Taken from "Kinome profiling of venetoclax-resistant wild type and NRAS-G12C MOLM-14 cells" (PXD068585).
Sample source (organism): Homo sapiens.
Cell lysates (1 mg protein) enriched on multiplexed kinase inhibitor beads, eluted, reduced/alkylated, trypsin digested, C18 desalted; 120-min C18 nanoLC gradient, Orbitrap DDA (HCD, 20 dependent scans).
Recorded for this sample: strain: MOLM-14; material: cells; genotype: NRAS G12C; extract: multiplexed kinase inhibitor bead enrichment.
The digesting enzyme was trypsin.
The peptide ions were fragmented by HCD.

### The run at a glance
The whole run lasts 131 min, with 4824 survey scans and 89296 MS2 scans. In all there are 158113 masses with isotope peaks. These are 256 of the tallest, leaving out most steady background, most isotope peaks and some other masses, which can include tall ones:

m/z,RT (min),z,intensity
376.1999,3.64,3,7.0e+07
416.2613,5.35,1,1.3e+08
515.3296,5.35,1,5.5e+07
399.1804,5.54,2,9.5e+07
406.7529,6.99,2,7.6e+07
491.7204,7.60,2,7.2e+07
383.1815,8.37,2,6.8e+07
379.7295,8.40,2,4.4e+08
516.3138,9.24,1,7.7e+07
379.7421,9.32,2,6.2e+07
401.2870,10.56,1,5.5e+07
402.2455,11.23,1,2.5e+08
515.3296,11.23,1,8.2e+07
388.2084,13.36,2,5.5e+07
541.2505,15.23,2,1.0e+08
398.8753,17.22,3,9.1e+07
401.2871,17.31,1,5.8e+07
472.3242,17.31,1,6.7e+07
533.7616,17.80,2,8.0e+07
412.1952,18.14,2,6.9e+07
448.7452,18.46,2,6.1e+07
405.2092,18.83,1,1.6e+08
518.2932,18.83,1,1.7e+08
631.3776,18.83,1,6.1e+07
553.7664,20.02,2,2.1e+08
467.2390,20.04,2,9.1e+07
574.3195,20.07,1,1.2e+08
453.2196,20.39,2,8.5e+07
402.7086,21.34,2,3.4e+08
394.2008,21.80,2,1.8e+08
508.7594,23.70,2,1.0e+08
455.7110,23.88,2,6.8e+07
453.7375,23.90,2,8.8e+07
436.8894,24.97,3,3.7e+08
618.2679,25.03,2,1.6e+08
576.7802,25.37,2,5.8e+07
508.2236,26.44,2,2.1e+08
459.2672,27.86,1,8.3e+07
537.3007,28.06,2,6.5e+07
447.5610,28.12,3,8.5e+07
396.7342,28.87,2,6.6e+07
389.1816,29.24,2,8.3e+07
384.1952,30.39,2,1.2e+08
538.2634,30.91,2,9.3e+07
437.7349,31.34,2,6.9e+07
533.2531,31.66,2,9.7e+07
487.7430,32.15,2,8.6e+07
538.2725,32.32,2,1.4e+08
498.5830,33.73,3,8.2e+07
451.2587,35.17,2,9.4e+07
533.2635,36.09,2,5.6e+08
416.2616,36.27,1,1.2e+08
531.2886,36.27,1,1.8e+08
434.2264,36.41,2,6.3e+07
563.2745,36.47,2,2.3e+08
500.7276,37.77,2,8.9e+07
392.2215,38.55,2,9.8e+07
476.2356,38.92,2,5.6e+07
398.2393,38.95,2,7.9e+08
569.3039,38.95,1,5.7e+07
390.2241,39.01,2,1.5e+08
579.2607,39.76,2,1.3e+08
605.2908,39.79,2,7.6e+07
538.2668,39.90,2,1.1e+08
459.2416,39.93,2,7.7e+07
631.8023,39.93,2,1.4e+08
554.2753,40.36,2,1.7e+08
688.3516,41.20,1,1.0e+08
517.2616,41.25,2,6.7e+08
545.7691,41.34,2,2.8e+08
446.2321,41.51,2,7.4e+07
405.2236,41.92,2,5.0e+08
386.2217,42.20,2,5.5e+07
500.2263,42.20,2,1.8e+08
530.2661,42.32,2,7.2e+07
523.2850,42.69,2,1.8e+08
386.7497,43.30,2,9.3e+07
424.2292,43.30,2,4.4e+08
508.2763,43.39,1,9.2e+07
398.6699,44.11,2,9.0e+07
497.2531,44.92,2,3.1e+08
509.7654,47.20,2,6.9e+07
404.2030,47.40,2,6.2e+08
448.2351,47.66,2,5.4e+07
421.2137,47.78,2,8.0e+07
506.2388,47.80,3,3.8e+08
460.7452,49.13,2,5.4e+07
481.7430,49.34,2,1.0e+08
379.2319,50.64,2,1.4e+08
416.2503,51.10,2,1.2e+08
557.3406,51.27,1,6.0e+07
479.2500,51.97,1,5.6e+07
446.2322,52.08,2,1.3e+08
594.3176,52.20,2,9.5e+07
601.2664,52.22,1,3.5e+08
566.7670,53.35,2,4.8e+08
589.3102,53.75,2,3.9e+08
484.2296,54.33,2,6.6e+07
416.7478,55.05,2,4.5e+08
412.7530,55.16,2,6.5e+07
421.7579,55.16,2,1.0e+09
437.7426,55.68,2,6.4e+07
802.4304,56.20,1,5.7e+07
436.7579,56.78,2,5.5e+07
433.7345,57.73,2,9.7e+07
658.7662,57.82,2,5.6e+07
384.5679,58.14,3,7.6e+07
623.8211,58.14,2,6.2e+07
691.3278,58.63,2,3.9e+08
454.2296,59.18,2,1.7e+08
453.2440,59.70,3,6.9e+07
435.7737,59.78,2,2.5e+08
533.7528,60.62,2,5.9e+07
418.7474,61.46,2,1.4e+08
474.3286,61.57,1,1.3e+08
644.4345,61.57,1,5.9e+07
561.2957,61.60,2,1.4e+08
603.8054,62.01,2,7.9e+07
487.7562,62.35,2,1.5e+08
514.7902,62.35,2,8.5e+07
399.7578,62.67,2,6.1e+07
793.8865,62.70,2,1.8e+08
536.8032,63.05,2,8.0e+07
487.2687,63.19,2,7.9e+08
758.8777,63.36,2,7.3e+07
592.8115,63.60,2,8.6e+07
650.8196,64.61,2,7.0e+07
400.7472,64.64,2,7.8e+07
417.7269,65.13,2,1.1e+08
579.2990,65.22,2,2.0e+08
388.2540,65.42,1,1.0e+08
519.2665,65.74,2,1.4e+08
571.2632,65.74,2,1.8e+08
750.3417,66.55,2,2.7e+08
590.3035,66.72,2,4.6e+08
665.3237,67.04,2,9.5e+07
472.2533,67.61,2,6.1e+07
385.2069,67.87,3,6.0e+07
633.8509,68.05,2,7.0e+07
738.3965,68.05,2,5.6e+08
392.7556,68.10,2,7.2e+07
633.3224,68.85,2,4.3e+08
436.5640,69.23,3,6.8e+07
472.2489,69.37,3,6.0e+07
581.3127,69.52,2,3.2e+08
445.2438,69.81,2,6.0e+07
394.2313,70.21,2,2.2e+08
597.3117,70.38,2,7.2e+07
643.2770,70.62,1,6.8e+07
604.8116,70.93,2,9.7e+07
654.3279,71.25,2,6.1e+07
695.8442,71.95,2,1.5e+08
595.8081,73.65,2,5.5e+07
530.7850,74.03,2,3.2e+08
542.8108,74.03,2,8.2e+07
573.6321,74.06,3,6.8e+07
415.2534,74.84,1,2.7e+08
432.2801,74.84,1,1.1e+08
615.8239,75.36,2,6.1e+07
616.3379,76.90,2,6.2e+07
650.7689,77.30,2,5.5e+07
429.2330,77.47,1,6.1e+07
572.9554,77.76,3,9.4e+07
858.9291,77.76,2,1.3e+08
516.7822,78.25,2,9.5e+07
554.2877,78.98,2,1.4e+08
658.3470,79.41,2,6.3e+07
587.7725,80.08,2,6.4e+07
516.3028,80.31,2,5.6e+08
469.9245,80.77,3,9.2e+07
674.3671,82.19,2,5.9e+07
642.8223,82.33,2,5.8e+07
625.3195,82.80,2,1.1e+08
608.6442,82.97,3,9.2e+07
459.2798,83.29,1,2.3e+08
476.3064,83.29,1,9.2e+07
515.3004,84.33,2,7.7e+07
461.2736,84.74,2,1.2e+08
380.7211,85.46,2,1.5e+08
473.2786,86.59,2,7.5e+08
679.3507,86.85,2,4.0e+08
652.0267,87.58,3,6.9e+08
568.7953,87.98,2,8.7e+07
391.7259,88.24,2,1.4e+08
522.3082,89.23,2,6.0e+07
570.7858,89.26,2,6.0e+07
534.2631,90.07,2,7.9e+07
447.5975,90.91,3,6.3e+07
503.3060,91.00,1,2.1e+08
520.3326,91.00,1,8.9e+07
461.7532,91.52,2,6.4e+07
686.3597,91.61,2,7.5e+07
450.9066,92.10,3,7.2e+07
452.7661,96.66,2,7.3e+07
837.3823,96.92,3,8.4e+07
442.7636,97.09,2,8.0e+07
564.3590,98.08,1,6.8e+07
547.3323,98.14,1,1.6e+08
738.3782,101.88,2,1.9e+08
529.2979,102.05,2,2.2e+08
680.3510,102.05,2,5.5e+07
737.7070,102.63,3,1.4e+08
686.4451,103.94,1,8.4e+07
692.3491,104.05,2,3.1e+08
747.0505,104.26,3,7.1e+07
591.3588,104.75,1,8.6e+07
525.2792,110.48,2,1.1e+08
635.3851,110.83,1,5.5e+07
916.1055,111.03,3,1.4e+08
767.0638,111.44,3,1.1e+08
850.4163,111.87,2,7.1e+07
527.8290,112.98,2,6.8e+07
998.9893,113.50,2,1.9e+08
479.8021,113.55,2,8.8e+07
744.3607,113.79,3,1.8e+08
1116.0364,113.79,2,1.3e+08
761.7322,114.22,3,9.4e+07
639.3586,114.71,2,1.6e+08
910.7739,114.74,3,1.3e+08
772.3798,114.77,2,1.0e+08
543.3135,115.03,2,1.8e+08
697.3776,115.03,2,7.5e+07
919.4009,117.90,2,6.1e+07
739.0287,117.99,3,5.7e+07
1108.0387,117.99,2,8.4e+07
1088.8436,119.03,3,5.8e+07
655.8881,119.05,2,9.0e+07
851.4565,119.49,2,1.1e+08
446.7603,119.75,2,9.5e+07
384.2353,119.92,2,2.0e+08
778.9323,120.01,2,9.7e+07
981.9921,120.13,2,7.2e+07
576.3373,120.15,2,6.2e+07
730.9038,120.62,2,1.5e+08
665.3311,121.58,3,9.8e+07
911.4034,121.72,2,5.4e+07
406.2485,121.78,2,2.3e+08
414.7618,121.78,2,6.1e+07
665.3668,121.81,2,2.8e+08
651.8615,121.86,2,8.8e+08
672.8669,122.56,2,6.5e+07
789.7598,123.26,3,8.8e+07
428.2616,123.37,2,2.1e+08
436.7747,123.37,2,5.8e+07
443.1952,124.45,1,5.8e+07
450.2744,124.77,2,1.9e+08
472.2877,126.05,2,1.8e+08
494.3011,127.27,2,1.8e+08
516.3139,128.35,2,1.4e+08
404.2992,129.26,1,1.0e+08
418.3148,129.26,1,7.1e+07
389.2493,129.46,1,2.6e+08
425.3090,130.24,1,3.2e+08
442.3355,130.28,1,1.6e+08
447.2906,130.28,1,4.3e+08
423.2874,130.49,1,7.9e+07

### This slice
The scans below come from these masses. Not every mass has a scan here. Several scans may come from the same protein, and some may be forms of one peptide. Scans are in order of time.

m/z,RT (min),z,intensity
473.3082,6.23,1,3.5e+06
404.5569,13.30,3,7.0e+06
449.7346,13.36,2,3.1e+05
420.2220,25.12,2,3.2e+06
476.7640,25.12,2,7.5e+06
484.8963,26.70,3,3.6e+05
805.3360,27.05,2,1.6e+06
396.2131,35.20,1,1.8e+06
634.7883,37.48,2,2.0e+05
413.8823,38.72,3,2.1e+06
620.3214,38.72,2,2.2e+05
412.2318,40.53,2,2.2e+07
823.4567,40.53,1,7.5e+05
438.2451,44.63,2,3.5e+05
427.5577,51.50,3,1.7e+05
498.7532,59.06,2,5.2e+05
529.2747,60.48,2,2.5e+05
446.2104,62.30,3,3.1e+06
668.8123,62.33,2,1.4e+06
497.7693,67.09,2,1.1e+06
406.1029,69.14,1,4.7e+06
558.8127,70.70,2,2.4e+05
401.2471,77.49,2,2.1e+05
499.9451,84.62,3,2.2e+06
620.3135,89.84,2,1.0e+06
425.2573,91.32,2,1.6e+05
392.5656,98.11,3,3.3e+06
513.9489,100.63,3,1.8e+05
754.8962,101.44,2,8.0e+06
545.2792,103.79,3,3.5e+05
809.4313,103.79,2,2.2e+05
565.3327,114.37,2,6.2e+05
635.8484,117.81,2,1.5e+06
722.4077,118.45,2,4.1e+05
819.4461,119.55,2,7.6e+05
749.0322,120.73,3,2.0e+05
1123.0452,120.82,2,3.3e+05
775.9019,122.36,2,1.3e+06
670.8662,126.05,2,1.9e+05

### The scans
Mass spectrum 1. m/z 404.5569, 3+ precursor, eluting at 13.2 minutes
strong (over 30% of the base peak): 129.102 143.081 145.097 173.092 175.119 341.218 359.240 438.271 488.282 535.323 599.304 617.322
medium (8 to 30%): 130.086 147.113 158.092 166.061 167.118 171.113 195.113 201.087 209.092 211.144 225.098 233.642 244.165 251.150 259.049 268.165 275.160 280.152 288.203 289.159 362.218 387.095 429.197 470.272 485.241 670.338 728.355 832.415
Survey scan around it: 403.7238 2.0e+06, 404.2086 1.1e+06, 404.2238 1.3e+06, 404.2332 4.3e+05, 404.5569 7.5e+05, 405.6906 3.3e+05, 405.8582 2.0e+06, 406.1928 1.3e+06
Proposed peptides:
1) KIHSQEEALR as its M+1 isotope (strong, 90%)
2) KAFIGC(cam)PPPPK (very weak, 5%)
Another sequence also explains some of the peaks.
Protein: Pyridoxal kinase (PDXK, O00764)
Ions assigned (first sequence):
175.119: y(1)
288.203: y(2)
359.240: y(3)
488.282: y(4)
617.322: y(5)
832.415: y(7)
485.241: y(8)^2
233.642: b(4)^2
158.092: y(1)-17
470.272: y(4)-18
728.355: y(6)-17
362.218: b(3)-17
289.159: b(5)-17^2

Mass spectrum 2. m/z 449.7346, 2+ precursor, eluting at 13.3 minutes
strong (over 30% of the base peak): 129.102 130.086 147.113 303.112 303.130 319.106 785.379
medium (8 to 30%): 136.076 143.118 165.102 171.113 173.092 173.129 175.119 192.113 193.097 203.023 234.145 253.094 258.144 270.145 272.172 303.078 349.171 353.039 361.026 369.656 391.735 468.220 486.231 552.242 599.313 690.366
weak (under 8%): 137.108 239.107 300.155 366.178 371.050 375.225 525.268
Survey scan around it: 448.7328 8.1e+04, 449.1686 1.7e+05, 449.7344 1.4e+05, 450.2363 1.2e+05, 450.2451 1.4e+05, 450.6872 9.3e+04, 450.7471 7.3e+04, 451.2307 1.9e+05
Proposed peptides:
1) LGEIHDSK (very strong, 99%)
Protein: Phosphatidylinositol 3-kinase regulatory subunit gamma (PIK3R3, Q92569)
Ions assigned:
147.113: y(1)
234.145: y(2)
349.171: y(3)
486.231: y(4)
599.313: y(5)
785.379: y(7)
171.113: b(2)
300.155: b(3)
129.102: y(1)-18
130.086: y(1)-17
468.220: y(4)-18
143.118: a(2)
366.178: int. IHD

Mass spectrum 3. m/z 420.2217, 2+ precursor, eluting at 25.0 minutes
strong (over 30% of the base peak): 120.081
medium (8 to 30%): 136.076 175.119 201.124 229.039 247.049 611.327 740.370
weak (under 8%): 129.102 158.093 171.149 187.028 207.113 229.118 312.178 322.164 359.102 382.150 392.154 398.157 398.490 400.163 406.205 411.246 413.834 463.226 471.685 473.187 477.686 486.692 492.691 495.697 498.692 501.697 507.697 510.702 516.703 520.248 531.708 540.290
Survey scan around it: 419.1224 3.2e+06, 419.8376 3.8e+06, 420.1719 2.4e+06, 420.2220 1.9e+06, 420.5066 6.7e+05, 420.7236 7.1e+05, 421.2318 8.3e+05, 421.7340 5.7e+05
Proposed peptides:
1) VEAEVHR (very strong, 99%)
Protein: 5'-AMP-activated protein kinase subunit gamma-1 (PRKAG1, P54619)
Ions assigned:
175.119: y(1)
312.178: y(2)
411.246: y(3)
540.290: y(4)
611.327: y(5)
740.370: y(6)
229.118: b(2)
158.093: y(1)-17
201.124: a(2)

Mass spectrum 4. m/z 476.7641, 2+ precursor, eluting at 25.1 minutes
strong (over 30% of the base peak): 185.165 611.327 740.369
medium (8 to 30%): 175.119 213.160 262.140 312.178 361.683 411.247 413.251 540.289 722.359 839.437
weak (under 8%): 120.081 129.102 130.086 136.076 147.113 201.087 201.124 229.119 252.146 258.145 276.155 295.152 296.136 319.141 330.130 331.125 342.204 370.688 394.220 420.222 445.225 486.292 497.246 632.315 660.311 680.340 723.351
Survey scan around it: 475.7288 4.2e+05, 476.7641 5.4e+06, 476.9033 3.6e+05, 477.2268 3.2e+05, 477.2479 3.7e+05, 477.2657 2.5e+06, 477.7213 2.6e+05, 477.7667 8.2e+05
Against scan 3, the neutral mass is about 113.08 Da heavier. The two peak together, so the shorter may have broken off the longer in the ion source. Shared peaks include scan 3's y(1), y(2), y(3), y(4), y(5) and y(6). Moved by the same mass: that scan's b(2) to 342.204 (b(3) here).
Proposed peptides:
1) LVEAEVHR (very strong, 99%)
Protein: 5'-AMP-activated protein kinase subunit gamma-1 (PRKAG1, P54619)
Ions assigned:
175.119: y(1)
312.178: y(2)
411.247: y(3)
540.289: y(4)
611.327: y(5)
740.369: y(6)
370.688: y(6)^2
839.437: y(7)
420.222: y(7)^2
213.160: b(2)
342.204: b(3)
295.152: y(2)-17
394.220: y(3)-17
722.359: y(6)-18
361.683: y(6)-18^2
185.165: a(2)
201.087: int. EA
201.124: int. VE-28
229.119: int. VE
330.130: int. EAE

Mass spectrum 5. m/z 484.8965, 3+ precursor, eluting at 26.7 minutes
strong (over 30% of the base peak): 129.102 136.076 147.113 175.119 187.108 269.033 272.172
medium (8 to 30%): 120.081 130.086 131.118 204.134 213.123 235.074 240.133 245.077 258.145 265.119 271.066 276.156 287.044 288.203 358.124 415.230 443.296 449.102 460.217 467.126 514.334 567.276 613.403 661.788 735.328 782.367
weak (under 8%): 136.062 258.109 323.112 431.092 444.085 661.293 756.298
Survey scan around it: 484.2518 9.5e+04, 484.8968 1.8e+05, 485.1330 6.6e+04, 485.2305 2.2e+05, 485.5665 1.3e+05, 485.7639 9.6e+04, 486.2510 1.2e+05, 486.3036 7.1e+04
Proposed peptides:
1) LQEYHSQYQEK (very strong, 99%)
Protein: Phosphatidylinositol 3-kinase regulatory subunit gamma (PIK3R3, Q92569)
Ions assigned:
147.113: y(1)
276.156: y(2)
567.276: y(4)
782.367: y(6)
460.217: y(7)^2
129.102: y(1)-18
130.086: y(1)-17
258.145: y(2)-18
661.293: y(10)-18^2
661.788: y(10)-17^2
136.076: Y immonium

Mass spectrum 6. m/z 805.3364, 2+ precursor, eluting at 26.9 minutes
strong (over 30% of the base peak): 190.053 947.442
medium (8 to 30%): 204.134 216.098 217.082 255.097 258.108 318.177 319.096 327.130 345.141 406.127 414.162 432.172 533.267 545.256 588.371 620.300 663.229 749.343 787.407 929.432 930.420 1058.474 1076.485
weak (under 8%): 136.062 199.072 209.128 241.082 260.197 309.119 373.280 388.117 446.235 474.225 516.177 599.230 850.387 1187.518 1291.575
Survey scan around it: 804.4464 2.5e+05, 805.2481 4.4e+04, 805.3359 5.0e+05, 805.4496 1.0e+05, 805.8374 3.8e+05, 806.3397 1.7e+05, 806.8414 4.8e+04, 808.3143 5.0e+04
Proposed peptides:
1) (ac)-M(ox)ESQEPTESSQNGK (very strong, 99%)
Protein: ADP-sugar pyrophosphatase (NUDT5, Q9UKK9)
Ions assigned:
204.134: y(2)
318.177: y(3)
446.235: y(4)
533.267: y(5)
620.300: y(6)
749.343: y(7)
850.387: y(8)
947.442: y(9)
474.225: y(9)^2
1076.485: y(10)
1291.575: y(12)
190.053: b(1)
319.096: b(2)
406.127: b(3)
663.229: b(5)
929.432: y(9)-18
930.420: y(9)-17
1058.474: y(10)-18
1187.518: y(11)-17
255.097: b(2)-64
388.117: b(3)-18
516.177: b(4)-18
599.230: b(5)-64
199.072: int. ES-18
216.098: int. SQ
217.082: int. ES
258.108: int. QE
327.130: int. ESQ-18
345.141: int. ESQ
432.172: int. ESSQ

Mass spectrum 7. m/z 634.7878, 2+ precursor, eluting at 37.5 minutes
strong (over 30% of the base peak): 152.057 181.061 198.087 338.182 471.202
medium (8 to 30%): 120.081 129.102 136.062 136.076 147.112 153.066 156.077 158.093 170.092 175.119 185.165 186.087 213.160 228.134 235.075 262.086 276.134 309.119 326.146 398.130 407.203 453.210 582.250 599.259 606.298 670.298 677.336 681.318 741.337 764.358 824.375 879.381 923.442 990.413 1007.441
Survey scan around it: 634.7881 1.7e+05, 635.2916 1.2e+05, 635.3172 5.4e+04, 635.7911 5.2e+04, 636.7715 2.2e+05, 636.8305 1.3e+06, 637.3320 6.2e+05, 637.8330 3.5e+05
Proposed peptides:
1) ANDGGLAAGAPAM(ox)H (strong, 90%)
Protein: A-kinase anchor protein 8 (AKAP8, O43823)
Ions assigned:
156.077: y(1)
471.202: y(4)
599.259: y(6)
670.298: y(7)
741.337: y(8)
186.087: b(2)
407.203: y(4)-64
606.298: y(7)-64
677.336: y(8)-64
398.130: b(5)-17
582.250: b(7)-17
158.093: a(2)

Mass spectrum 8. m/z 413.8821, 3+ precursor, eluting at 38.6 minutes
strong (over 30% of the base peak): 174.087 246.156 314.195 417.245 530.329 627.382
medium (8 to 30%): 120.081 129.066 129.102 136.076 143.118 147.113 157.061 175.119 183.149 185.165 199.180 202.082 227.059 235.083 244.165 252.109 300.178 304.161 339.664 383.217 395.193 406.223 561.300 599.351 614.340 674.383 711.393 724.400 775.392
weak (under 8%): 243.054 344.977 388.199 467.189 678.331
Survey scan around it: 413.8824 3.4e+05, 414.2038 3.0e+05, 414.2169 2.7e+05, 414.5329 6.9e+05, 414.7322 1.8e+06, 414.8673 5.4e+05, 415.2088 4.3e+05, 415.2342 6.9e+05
Proposed peptides:
1) VAEEHLTVDAR (very strong, 99%)
Protein: ADP-sugar pyrophosphatase (NUDT5, Q9UKK9)
Ions assigned:
175.119: y(1)
246.156: y(2)
561.300: y(5)
674.383: y(6)
406.223: y(7)^2
143.118: a(2)

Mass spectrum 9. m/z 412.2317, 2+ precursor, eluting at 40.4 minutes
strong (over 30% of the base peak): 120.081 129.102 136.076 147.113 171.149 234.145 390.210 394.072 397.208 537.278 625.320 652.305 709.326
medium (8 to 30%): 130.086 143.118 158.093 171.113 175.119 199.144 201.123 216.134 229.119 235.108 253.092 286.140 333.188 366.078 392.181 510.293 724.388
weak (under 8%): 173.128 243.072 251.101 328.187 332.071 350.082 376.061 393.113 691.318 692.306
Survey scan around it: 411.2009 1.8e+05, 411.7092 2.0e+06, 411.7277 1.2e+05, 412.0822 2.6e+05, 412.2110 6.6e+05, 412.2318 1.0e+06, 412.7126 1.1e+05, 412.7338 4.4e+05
Proposed peptides:
1) VVDIYSK (very strong, 99%)
Protein: 5'-AMP-activated protein kinase subunit gamma-1 (PRKAG1, P54619) (or a close relative)
Ions assigned:
147.113: y(1)
234.145: y(2)
397.208: y(3)
510.293: y(4)
625.320: y(5)
724.388: y(6)
199.144: b(2)
129.102: y(1)-18
130.086: y(1)-17
216.134: y(2)-18
171.149: a(2)
328.187: int. VDI
392.181: int. DIY
136.076: Y immonium
Another precursor seems to contribute: LGDFGSAR/2 at m/z 411.71, with b(2) 171.113, y(1) 175.119, b(3) 286.140, y(3) 333.188, y(4) 390.210, y(5) 537.278, y(6) 652.305, y(7) 709.326

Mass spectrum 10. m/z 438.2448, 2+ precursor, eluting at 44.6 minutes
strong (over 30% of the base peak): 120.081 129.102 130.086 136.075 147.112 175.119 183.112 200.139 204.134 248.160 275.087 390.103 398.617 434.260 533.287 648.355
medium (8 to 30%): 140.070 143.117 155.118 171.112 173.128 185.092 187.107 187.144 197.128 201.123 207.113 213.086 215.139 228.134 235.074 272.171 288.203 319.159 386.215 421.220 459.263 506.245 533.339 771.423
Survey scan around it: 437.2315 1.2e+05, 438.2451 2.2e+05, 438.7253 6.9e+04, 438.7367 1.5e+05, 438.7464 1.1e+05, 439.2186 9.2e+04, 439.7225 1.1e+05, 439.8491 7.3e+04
Proposed peptides:
1) NLDVSVTK (very strong, 99%)
Protein: 5'-AMP-activated protein kinase subunit gamma-1 (PRKAG1, P54619)
Ions assigned:
147.112: y(1)
248.160: y(2)
434.260: y(4)
648.355: y(6)
228.134: b(2)
129.102: y(1)-18
130.086: y(1)-17
200.139: a(2)

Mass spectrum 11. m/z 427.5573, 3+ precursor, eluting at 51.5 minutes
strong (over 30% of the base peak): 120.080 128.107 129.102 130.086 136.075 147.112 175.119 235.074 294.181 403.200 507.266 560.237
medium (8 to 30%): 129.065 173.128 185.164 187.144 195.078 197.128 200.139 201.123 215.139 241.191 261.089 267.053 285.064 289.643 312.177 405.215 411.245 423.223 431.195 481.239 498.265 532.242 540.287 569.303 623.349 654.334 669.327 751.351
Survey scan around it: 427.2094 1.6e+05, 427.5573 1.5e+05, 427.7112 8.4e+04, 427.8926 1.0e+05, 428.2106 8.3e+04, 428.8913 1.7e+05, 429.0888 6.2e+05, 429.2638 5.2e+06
Proposed peptides:
1) QQLELEEVHR (strong, 90%)
Protein: Centrosomal protein of 131 kDa (CEP131, Q9UPN4)
Ions assigned:
175.119: y(1)
312.177: y(2)
411.245: y(3)
540.287: y(4)
669.327: y(5)
481.239: b(4)-18

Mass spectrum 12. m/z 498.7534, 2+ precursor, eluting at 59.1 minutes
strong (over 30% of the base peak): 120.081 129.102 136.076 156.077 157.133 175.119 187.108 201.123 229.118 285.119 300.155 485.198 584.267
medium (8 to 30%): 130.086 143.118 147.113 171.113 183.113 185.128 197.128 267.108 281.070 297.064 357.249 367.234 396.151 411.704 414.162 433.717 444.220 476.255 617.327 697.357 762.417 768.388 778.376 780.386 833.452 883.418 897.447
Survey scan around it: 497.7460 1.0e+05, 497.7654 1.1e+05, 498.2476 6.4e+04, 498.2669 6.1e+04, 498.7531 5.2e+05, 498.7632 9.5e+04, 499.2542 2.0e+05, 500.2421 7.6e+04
Proposed peptides:
1) LDALVAEEH (very strong, 99%)
Protein: ADP-sugar pyrophosphatase (NUDT5, Q9UKK9)
Ions assigned:
156.077: y(1)
285.119: y(2)
414.162: y(3)
485.198: y(4)
584.267: y(5)
697.357: y(6)
768.388: y(7)
883.418: y(8)
229.118: b(2)
300.155: b(3)
267.108: y(2)-18
396.151: y(3)-18
201.123: a(2)
143.118: int. VA-28
157.133: int. AL-28
171.113: int. VA
185.128: int. AL

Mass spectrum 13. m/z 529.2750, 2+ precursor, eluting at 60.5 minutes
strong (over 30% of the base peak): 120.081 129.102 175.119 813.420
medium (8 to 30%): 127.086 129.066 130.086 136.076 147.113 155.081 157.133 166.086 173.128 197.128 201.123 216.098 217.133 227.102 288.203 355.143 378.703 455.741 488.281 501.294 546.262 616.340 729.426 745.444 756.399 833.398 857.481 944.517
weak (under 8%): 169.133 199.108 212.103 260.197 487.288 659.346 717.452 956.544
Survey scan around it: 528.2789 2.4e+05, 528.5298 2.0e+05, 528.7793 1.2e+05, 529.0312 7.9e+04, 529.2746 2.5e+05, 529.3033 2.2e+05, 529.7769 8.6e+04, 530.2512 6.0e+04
Proposed peptides:
1) FPGPLENQR (very strong, 99%)
Protein: Cyclin-I (CCNI, Q14094)
Ions assigned:
175.119: y(1)
546.262: y(4)
659.346: y(5)
756.399: y(6)
378.703: y(6)^2
813.420: y(7)
455.741: y(8)^2
217.133: a(2)
127.086: int. PG-28
155.081: int. PG
120.081: F immonium
Another precursor seems to contribute: ISQLQAELR/2 at m/z 529.30, with b(2) 201.123, y(2) 288.203, y(4) 488.281, y(5) 616.340, y(6) 729.426, y(7) 857.481, y(8) 944.517

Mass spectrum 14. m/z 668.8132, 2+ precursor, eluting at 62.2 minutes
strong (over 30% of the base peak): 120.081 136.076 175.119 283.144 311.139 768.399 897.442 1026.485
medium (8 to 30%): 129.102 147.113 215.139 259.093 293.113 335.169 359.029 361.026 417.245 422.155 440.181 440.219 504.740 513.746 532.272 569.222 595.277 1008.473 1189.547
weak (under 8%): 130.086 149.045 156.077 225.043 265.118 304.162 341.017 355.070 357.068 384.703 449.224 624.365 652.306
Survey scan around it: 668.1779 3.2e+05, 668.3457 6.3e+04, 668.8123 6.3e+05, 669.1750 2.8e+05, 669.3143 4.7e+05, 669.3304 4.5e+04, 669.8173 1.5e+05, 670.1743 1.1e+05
Proposed peptides:
1) FYEEVHDLER (very strong, 99%)
Protein: Nucleosome assembly protein 1-like 1 (NAP1L1, P55209) (or a close relative)
Ions assigned:
175.119: y(1)
304.162: y(2)
417.245: y(3)
532.272: y(4)
335.169: y(5)^2
768.399: y(6)
384.703: y(6)^2
897.442: y(7)
449.224: y(7)^2
1026.485: y(8)
513.746: y(8)^2
1189.547: y(9)
595.277: y(9)^2
311.139: b(2)
440.181: b(3)
569.222: b(4)
652.306: y(5)-17
440.219: y(7)-18^2
1008.473: y(8)-18
504.740: y(8)-18^2
283.144: a(2)
259.093: int. EE
265.118: int. YE-28
293.113: int. YE
422.155: int. YEE
120.081: F immonium
136.076: Y immonium

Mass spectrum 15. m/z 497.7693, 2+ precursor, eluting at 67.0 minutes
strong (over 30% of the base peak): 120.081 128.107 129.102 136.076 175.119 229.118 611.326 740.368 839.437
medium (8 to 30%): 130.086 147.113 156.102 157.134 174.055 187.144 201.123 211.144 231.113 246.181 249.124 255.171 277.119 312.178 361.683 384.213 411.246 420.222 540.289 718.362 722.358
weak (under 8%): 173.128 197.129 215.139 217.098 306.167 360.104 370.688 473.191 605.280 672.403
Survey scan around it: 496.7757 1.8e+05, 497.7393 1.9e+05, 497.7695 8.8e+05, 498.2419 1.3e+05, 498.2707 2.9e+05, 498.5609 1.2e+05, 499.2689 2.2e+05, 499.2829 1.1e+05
Compared with scan 4, the neutral mass is about 42.01 Da heavier. Shared peaks include scan 4's y(2), y(3), y(4), y(5), y(6), y(6)^2, y(7) and y(7)^2. Moved by the same mass: that scan's b(2) to 255.171, b(3) to 384.213.
Proposed peptides:
1) (ac)-LVEAEVHR (strong, 85%)
2) something else (very weak, 15%)
Protein: 5'-AMP-activated protein kinase subunit gamma-1 (PRKAG1, P54619)
Ions assigned:
175.119: y(1)
312.178: y(2)
411.246: y(3)
540.289: y(4)
611.326: y(5)
306.167: y(5)^2
740.368: y(6)
370.688: y(6)^2
839.437: y(7)
420.222: y(7)^2
156.102: b(1)
255.171: b(2)
384.213: b(3)
722.358: y(6)-18
361.683: y(6)-18^2
128.107: a(1)
201.123: int. VE-28
229.118: int. VE

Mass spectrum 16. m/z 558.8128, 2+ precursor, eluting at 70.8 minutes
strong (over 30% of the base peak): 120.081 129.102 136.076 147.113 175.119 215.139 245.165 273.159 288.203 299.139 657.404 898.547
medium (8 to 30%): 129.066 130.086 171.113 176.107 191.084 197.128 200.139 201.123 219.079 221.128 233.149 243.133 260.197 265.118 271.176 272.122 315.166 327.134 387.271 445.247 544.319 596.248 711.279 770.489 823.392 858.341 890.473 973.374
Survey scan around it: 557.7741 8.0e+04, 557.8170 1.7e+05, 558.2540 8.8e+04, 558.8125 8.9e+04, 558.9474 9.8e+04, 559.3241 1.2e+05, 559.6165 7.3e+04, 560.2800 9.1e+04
Proposed peptides:
1) M(ox)AGAIAQGLIR (very strong, 99%)
Protein: Pyrroline-5-carboxylate reductase 3 (PYCR3, Q53H96)
Ions assigned:
175.119: y(1)
288.203: y(2)
657.404: y(6)
770.489: y(7)
898.547: y(9)
219.079: b(2)
271.176: y(2)-17
191.084: a(2)

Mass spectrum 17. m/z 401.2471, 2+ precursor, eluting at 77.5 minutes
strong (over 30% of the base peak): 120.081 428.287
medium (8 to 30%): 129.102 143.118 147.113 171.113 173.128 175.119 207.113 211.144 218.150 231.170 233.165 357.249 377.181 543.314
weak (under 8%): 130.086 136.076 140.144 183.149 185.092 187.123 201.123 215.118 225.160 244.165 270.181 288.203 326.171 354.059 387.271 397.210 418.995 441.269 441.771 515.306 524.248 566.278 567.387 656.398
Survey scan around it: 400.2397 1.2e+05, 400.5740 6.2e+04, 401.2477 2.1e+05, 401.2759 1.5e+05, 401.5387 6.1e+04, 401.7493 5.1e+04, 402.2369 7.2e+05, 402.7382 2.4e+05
Proposed peptides:
1) FSPLPLK (moderate, 70%)
2) something else (very weak, 30%)
Protein: Homeodomain-interacting protein kinase 1 (HIPK1, Q86Z02) (or a close relative), if the peptide is right
Ions assigned:
147.113: y(1)
357.249: y(3)
567.387: y(5)
129.102: y(1)-18
130.086: y(1)-17
207.113: a(2)
120.081: F immonium

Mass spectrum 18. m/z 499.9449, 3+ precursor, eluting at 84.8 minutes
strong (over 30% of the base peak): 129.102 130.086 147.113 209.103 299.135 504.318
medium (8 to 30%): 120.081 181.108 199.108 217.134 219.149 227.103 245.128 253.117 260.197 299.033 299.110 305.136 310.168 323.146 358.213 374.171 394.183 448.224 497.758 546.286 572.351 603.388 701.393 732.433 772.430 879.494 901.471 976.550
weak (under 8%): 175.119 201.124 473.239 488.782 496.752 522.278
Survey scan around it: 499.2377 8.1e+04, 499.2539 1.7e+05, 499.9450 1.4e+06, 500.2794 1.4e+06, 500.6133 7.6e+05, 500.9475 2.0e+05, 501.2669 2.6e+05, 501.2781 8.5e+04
Proposed peptides:
1) HANAKPFEVPFLK (very strong, 99%)
Protein: ADP-sugar pyrophosphatase (NUDT5, Q9UKK9)
Ions assigned:
147.113: y(1)
260.197: y(2)
504.318: y(4)
603.388: y(5)
732.433: y(6)
879.494: y(7)
976.550: y(8)
488.782: y(8)^2
209.103: b(2)
323.146: b(3)
394.183: b(4)
522.278: b(5)
310.168: b(6)^2
448.224: b(8)^2
497.758: b(9)^2
546.286: b(10)^2
129.102: y(1)-18
130.086: y(1)-17
305.136: b(3)-18
181.108: a(2)
217.134: int. PF-28
245.128: int. PF
358.213: int. PFL
374.171: int. PFE
473.239: int. PFEV
120.081: F immonium

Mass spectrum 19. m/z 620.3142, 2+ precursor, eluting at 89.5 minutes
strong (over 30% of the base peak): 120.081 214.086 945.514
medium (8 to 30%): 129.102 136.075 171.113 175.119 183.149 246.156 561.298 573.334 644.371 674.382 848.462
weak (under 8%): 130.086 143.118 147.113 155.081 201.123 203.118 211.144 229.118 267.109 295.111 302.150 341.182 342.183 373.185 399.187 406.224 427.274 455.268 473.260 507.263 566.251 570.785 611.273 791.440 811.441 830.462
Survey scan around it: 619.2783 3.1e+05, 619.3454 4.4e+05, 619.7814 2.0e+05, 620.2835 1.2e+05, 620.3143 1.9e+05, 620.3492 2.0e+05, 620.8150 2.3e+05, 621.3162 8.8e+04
The same neutral mass as scan 8, at another charge, but 51 min later. Recurring here: scan 8's y(1), y(2), y(5), y(6) and y(7)^2.
Proposed peptides:
1) VAEEHLTVDAR (strong, 90%)
Protein: ADP-sugar pyrophosphatase (NUDT5, Q9UKK9)
Ions assigned:
175.119: y(1)
246.156: y(2)
561.298: y(5)
674.382: y(6)
811.441: y(7)
406.224: y(7)^2
570.785: y(10)^2
171.113: b(2)
566.251: b(5)
143.118: a(2)

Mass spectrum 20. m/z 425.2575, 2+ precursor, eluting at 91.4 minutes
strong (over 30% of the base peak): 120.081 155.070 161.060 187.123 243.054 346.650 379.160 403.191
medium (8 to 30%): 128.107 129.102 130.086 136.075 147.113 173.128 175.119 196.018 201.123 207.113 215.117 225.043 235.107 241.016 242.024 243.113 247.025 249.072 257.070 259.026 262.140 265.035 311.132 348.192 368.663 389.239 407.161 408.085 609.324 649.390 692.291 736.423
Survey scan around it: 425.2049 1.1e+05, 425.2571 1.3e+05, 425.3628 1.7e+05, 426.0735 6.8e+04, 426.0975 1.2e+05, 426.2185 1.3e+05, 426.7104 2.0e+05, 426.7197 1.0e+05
Proposed peptides:
1) LSFLLEK (strong, 95%)
Protein: Cyclin-I (CCNI, Q14094)
Ions assigned:
147.113: y(1)
389.239: y(3)
649.390: y(5)
736.423: y(6)
201.123: b(2)
348.192: b(3)
129.102: y(1)-18
130.086: y(1)-17
173.128: a(2)
120.081: F immonium

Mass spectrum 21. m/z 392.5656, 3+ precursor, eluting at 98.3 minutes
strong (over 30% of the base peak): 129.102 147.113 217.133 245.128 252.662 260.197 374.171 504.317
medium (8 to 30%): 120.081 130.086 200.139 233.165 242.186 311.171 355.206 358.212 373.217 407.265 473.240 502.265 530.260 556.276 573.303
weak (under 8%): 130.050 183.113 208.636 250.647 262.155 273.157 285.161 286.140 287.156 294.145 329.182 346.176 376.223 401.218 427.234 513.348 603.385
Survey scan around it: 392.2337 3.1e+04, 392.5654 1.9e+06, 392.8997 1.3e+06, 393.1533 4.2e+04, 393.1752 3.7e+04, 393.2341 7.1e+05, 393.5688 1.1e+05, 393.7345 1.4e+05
Compared with scan 18, the neutral mass is about 322.14 Da lighter. Recurring here: scan 18's y(1), y(2), y(4) and y(5). Moved by the same mass, divided by the ion's charge: scan 18's b(5) to 200.139 (b(2) here), b(8)^2 to 287.156 (b(5)^2 here).
Proposed peptides:
1) AKPFEVPFLK (very strong, 99%)
Protein: ADP-sugar pyrophosphatase (NUDT5, Q9UKK9)
Ions assigned:
147.113: y(1)
260.197: y(2)
407.265: y(3)
504.317: y(4)
252.662: y(4)^2
603.385: y(5)
200.139: b(2)
573.303: b(5)
287.156: b(5)^2
129.102: y(1)-18
130.086: y(1)-17
242.186: y(2)-18
183.113: b(2)-17
427.234: b(4)-17
556.276: b(5)-17
217.133: int. PF-28
245.128: int. PF
358.212: int. PFL
374.171: int. PFE
473.240: int. PFEV
502.265: int. KPFE
120.081: F immonium

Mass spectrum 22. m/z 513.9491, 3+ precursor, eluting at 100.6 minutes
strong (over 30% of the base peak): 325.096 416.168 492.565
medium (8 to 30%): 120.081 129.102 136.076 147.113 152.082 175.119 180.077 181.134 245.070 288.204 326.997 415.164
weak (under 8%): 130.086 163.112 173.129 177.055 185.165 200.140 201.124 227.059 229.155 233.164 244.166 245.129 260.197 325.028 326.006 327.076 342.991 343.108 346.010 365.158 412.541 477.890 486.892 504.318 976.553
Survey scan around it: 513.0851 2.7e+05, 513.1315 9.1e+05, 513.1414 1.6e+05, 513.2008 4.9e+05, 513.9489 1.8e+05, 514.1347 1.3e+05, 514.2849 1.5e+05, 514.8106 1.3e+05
Against scan 18, this peptide measures about 42.01 Da heavier. The peaks in common include that scan's y(1), y(2), y(4) and y(8). Moved by the same mass: scan 18's b(3) to 365.158.
Proposed peptides:
1) (ac)-HANAKPFEVPFLK (moderate, 75%)
2) something else (very weak, 25%)
Protein: ADP-sugar pyrophosphatase (NUDT5, Q9UKK9), if the peptide is right
Ions assigned:
147.113: y(1)
260.197: y(2)
504.318: y(4)
976.553: y(8)
180.077: b(1)
365.158: b(3)
129.102: y(1)-18
130.086: y(1)-17
152.082: a(1)
120.081: F immonium

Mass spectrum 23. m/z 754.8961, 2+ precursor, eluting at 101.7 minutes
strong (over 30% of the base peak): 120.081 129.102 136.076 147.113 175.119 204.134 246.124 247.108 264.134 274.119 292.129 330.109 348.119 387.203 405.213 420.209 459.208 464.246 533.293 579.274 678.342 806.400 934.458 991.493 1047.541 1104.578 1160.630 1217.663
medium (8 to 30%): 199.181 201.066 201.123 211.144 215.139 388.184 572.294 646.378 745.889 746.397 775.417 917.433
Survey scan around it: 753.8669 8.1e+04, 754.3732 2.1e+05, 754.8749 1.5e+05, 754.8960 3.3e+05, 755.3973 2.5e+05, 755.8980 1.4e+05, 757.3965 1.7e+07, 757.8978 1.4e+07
Proposed peptides:
1) QYIISEELISEGK (very strong, 99%)
Protein: ADP-sugar pyrophosphatase (NUDT5, Q9UKK9)
Ions assigned:
147.113: y(1)
204.134: y(2)
420.209: y(4)
533.293: y(5)
646.378: y(6)
775.417: y(7)
991.493: y(9)
1104.578: y(10)
1217.663: y(11)
292.129: b(2)
405.213: b(3)
129.102: y(1)-18
274.119: b(2)-18
387.203: b(3)-18
388.184: b(3)-17
264.134: a(2)
745.889: prec-18^2
201.123: int. IS
459.208: int. ISEE
136.076: Y immonium
746.397: prec-18^2 13C

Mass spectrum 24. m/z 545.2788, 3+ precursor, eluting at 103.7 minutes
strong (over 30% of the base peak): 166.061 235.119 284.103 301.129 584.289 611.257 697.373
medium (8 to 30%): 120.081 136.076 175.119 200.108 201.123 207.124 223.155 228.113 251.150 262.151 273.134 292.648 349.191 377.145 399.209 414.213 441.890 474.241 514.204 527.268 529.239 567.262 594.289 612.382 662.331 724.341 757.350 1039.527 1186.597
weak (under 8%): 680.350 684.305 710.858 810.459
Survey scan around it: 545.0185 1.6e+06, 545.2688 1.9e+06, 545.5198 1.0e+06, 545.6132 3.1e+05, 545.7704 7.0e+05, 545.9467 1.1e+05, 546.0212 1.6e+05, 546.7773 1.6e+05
Proposed peptides:
1) EQTADGVAVIPVLQR with a calcium ion in place of two protons (+37.947 Da); the site is not settled (very weak, 30%)
2) something else (moderate, 70%)
Protein: ADP-sugar pyrophosphatase (NUDT5, Q9UKK9), if the peptide is right
Ions assigned:
175.119: y(1)
612.382: y(5)
680.350: y(13)-17^2

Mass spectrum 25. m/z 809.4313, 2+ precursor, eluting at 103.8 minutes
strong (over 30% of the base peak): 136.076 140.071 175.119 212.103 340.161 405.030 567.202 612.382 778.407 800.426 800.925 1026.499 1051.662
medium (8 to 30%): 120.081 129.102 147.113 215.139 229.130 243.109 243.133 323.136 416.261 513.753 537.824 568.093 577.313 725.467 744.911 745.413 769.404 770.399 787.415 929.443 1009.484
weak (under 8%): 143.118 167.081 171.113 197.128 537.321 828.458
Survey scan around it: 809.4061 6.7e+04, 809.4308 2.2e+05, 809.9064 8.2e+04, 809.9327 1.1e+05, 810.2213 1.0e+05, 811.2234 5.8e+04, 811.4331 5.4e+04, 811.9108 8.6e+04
Proposed peptides:
1) EQTADGVAVIPVLQR, carrying a sodium ion in place of a proton (+21.982 Da) at an undetermined site (weak, 40%)
2) something else (weak, 60%)
Protein: ADP-sugar pyrophosphatase (NUDT5, Q9UKK9), if the peptide is right
Ions assigned:
175.119: y(1)
416.261: y(3)
612.382: y(5)
725.467: y(6)
1051.662: y(10)
744.911: y(14)^2
567.202: b(5)
800.426: prec-18^2
800.925: prec-17^2
745.413: y(14)^2 13C

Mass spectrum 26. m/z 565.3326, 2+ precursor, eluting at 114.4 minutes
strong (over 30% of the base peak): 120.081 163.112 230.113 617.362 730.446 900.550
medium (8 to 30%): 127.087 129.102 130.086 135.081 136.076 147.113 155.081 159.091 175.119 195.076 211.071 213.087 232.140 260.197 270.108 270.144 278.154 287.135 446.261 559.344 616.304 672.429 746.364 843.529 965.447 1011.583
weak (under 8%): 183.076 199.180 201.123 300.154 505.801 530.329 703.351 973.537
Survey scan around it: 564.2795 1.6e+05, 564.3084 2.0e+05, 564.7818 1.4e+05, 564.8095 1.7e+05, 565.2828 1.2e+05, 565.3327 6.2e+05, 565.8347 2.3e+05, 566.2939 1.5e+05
Proposed peptides:
1) TQGLLSEILR (very strong, 99%)
Protein: DNA-binding protein SATB1 (SATB1, Q01826) (or a close relative)
Ions assigned:
175.119: y(1)
530.329: y(4)
617.362: y(5)
730.446: y(6)
843.529: y(7)
900.550: y(8)
230.113: b(2)
287.135: b(3)
1011.583: y(9)-17
505.801: y(9)-18^2
213.087: b(2)-17
270.108: b(3)-17
201.123: int. LS

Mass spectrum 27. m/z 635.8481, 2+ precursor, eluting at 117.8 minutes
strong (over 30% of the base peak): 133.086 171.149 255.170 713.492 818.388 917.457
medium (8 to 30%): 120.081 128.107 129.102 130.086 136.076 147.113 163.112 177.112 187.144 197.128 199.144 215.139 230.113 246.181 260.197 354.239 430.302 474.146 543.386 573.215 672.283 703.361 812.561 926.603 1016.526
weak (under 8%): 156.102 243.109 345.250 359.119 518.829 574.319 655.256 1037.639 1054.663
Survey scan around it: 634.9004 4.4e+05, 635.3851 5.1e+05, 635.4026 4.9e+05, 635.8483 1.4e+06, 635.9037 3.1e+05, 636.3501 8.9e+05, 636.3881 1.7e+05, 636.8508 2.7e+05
Proposed peptides:
1) (ac)-LVVVDENDVVK (strong, 85%)
2) something else (very weak, 15%)
Protein: 5'-AMP-activated protein kinase subunit gamma-1 (PRKAG1, P54619)
Ions assigned:
147.113: y(1)
246.181: y(2)
345.250: y(3)
574.319: y(5)
703.361: y(6)
818.388: y(7)
917.457: y(8)
1016.526: y(9)
156.102: b(1)
255.170: b(2)
354.239: b(3)
129.102: y(1)-18
130.086: y(1)-17
128.107: a(1)
171.149: int. VV-28
199.144: int. VV
359.119: int. DEN
474.146: int. DEND

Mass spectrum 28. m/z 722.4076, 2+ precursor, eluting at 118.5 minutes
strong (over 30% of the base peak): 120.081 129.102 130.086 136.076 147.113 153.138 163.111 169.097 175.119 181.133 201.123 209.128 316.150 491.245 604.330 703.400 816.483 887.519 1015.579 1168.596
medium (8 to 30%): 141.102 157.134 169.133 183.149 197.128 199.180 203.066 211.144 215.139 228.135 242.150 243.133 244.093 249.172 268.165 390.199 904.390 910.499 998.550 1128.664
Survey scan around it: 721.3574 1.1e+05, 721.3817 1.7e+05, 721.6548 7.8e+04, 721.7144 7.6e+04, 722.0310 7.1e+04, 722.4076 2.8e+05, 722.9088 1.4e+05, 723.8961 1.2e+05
Proposed peptides:
1) SDILQALVLTGGEK (very strong, 99%)
Protein: 5'-AMP-activated protein kinase subunit gamma-1 (PRKAG1, P54619)
Ions assigned:
147.113: y(1)
390.199: y(4)
491.245: y(5)
604.330: y(6)
703.400: y(7)
816.483: y(8)
887.519: y(9)
1015.579: y(10)
1128.664: y(11)
203.066: b(2)
316.150: b(3)
129.102: y(1)-18
130.086: y(1)-17
998.550: y(10)-17
244.093: int. GGE

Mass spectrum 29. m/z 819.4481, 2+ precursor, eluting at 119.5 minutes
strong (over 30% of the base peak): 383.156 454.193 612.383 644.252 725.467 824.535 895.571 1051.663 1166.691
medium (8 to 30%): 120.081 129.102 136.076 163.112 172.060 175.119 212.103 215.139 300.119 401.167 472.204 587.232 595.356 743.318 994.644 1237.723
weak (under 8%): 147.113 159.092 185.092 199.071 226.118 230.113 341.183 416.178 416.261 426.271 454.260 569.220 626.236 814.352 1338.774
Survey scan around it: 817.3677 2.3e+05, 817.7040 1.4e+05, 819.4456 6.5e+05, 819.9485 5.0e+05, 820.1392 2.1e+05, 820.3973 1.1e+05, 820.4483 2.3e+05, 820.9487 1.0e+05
Proposed peptides:
1) (ac)-EQTADGVAVIPVLQR (strong, 90%)
Protein: ADP-sugar pyrophosphatase (NUDT5, Q9UKK9)
Ions assigned:
175.119: y(1)
416.261: y(3)
612.383: y(5)
725.467: y(6)
824.535: y(7)
895.571: y(8)
994.644: y(9)
1051.663: y(10)
1166.691: y(11)
1237.723: y(12)
1338.774: y(13)
172.060: b(1)
300.119: b(2)
401.167: b(3)
472.204: b(4)
587.232: b(5)
644.252: b(6)
743.318: b(7)
814.352: b(8)
595.356: y(5)-17
383.156: b(3)-18
454.193: b(4)-18
569.220: b(5)-18
626.236: b(6)-18
212.103: int. QT-18
230.113: int. QT
416.178: int. QTAD

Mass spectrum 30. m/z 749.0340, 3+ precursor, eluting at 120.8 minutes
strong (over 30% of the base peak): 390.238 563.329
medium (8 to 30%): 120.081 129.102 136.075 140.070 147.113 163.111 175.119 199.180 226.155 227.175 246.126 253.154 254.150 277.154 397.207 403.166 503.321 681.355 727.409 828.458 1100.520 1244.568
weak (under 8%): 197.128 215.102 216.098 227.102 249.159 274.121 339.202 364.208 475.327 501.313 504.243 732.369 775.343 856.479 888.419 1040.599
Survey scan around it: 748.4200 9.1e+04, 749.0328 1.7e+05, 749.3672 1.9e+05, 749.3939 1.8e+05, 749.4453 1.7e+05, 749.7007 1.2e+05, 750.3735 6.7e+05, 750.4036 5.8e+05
Proposed peptides:
1) C(cam)IEFPAGLIDDGETPEAAALR (strong, 90%)
Protein: ADP-sugar pyrophosphatase (NUDT5, Q9UKK9)
Ions assigned:
175.119: y(1)
501.313: y(5)
727.409: y(7)
364.208: y(7)^2
828.458: y(8)
1244.568: y(12)
274.121: b(2)
403.166: b(3)
775.343: b(7)
888.419: b(8)
246.126: a(2)
339.202: int. PAGL
120.081: F immonium

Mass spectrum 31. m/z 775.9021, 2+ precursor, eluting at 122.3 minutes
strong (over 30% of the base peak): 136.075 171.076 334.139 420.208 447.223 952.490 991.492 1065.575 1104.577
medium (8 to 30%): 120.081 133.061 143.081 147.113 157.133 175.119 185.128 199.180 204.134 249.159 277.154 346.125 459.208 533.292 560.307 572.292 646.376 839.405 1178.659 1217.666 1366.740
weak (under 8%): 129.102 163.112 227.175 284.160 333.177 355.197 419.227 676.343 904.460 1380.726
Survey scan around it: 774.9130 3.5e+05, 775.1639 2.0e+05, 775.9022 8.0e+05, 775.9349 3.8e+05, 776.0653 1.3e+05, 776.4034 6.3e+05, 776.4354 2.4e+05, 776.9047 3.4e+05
Against scan 23, this peptide measures about 42.01 Da heavier. Shared peaks include scan 23's y(1), y(2), y(4), y(5), y(6), y(9), y(10) and y(11). Shifted by that mass: scan 23's b(2) to 334.139, b(3) to 447.223.
Proposed peptides:
1) (ac)-QYIISEELISEGK (strong, 90%)
Protein: ADP-sugar pyrophosphatase (NUDT5, Q9UKK9)
Ions assigned:
147.113: y(1)
204.134: y(2)
333.177: y(3)
420.208: y(4)
533.292: y(5)
646.376: y(6)
904.460: y(8)
991.492: y(9)
1104.577: y(10)
1217.666: y(11)
1380.726: y(12)
171.076: b(1)
334.139: b(2)
447.223: b(3)
560.307: b(4)
129.102: y(1)-18
143.081: a(1)
419.227: a(3)
199.180: int. II-28
227.175: int. II
249.159: int. YI-28
277.154: int. YI
346.125: int. SEE
459.208: int. ISEE
136.075: Y immonium

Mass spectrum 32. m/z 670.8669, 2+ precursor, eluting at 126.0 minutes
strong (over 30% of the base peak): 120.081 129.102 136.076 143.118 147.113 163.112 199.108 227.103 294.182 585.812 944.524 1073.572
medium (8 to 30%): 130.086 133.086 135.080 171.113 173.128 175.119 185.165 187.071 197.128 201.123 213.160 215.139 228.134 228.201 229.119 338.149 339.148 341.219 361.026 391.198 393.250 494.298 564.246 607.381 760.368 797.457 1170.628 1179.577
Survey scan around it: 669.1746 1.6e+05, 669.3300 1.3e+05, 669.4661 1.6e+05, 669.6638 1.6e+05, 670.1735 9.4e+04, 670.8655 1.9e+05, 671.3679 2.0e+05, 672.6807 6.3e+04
Proposed peptides:
1) GIPEFW(kyn)LTVFK (strong, 90%)
Protein: Nucleosome assembly protein 1-like 1 (NAP1L1, P55209)
Ions assigned:
147.113: y(1)
294.182: y(2)
393.250: y(3)
494.298: y(4)
607.381: y(5)
797.457: y(6)
944.524: y(7)
1073.572: y(8)
1170.628: y(9)
585.812: y(9)^2
171.113: b(2)
129.102: y(1)-18
130.086: y(1)-17
143.118: a(2)
173.128: int. TV-28
197.128: int. LT-18
199.108: int. PE-28
201.123: int. TV
215.139: int. LT
227.103: int. PE
338.149: int. FW(kyn)
564.246: int. PEFW(kyn)
120.081: F immonium

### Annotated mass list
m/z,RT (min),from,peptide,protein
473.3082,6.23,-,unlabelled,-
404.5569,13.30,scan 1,KIHSQEEALR as its M+1 isotope,PDXK
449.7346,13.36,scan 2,LGEIHDSK,PIK3R3
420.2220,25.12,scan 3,VEAEVHR,PRKAG1
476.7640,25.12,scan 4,LVEAEVHR,PRKAG1
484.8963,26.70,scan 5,LQEYHSQYQEK,PIK3R3
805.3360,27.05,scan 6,(ac)-M(ox)ESQEPTESSQNGK,NUDT5
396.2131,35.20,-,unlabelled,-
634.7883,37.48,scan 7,ANDGGLAAGAPAM(ox)H,AKAP8
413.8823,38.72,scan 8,VAEEHLTVDAR,NUDT5
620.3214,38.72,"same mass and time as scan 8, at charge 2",VAEEHLTVDAR,NUDT5
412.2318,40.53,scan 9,VVDIYSK,PRKAG1 (or a close relative)
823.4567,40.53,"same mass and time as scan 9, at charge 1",VVDIYSK,PRKAG1 (or a close relative)
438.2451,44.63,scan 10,NLDVSVTK,PRKAG1
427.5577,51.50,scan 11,QQLELEEVHR,CEP131
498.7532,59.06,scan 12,LDALVAEEH,NUDT5
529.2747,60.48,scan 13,FPGPLENQR,CCNI
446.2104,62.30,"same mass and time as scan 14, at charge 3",FYEEVHDLER,NAP1L1 (or a close relative)
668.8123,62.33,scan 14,FYEEVHDLER,NAP1L1 (or a close relative)
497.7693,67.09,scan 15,(ac)-LVEAEVHR,PRKAG1
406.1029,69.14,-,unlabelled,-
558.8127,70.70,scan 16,M(ox)AGAIAQGLIR,PYCR3
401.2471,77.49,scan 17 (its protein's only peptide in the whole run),FSPLPLK (uncertain),"HIPK1 (or a close relative), if the peptide is right (rests on one peptide)"
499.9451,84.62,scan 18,HANAKPFEVPFLK,NUDT5
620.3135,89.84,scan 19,VAEEHLTVDAR,NUDT5
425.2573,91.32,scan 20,LSFLLEK,CCNI
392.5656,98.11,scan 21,AKPFEVPFLK,NUDT5
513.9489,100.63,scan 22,(ac)-HANAKPFEVPFLK (uncertain),"NUDT5, if the peptide is right"
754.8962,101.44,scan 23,QYIISEELISEGK,NUDT5
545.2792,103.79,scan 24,"EQTADGVAVIPVLQR, carrying a calcium ion in place of two protons (+37.947 Da) at an undetermined site (only a guess)","NUDT5, if the peptide is right"
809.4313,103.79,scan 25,"EQTADGVAVIPVLQR, carrying a sodium ion in place of a proton (+21.982 Da) at an undetermined site (only a guess)","NUDT5, if the peptide is right"
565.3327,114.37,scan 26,TQGLLSEILR,SATB1 (or a close relative)
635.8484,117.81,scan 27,(ac)-LVVVDENDVVK,PRKAG1
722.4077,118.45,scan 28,SDILQALVLTGGEK,PRKAG1
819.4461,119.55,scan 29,(ac)-EQTADGVAVIPVLQR,NUDT5
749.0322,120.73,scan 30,C(cam)IEFPAGLIDDGETPEAAALR,NUDT5
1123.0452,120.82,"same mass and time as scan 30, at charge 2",C(cam)IEFPAGLIDDGETPEAAALR,NUDT5
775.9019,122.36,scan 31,(ac)-QYIISEELISEGK,NUDT5
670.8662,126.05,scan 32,GIPEFW(kyn)LTVFK,NAP1L1

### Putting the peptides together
- Scans 2 and 5: 2 peptides of Phosphatidylinositol 3-kinase regulatory subunit gamma (PIK3R3, Q92569). These scans cover residues 181-191 and 267-274 of its 461 residues.
- Scans 3, 4, 9, 10, 15, 27 and 28: 6 peptides of 5'-AMP-activated protein kinase subunit gamma-1 (PRKAG1, P54619). These scans cover residues 237-243, 257-264, 292-310 and 316-329 of its 331 residues. 1 of the peptides could also come from a close relative.
- Scans 6, 8, 12, 18, 19, 21, 23, 29, 30 and 31: 8 peptides of ADP-sugar pyrophosphatase (NUDT5, Q9UKK9). These scans cover residues 1-27, 56-70, 91-111, 182-196 and 206-218 of its 219 residues. Scans 22, 24 and 25 may belong here too.
- Scans 13 and 20: 2 peptides of Cyclin-I (CCNI, Q14094). These scans cover residues 3-18 of its 377 residues.
- Scans 14 and 32: 2 peptides of Nucleosome assembly protein 1-like 1 (NAP1L1, P55209). These scans cover residues 95-104 and 166-176 of its 391 residues. 1 of the peptides could also come from a close relative.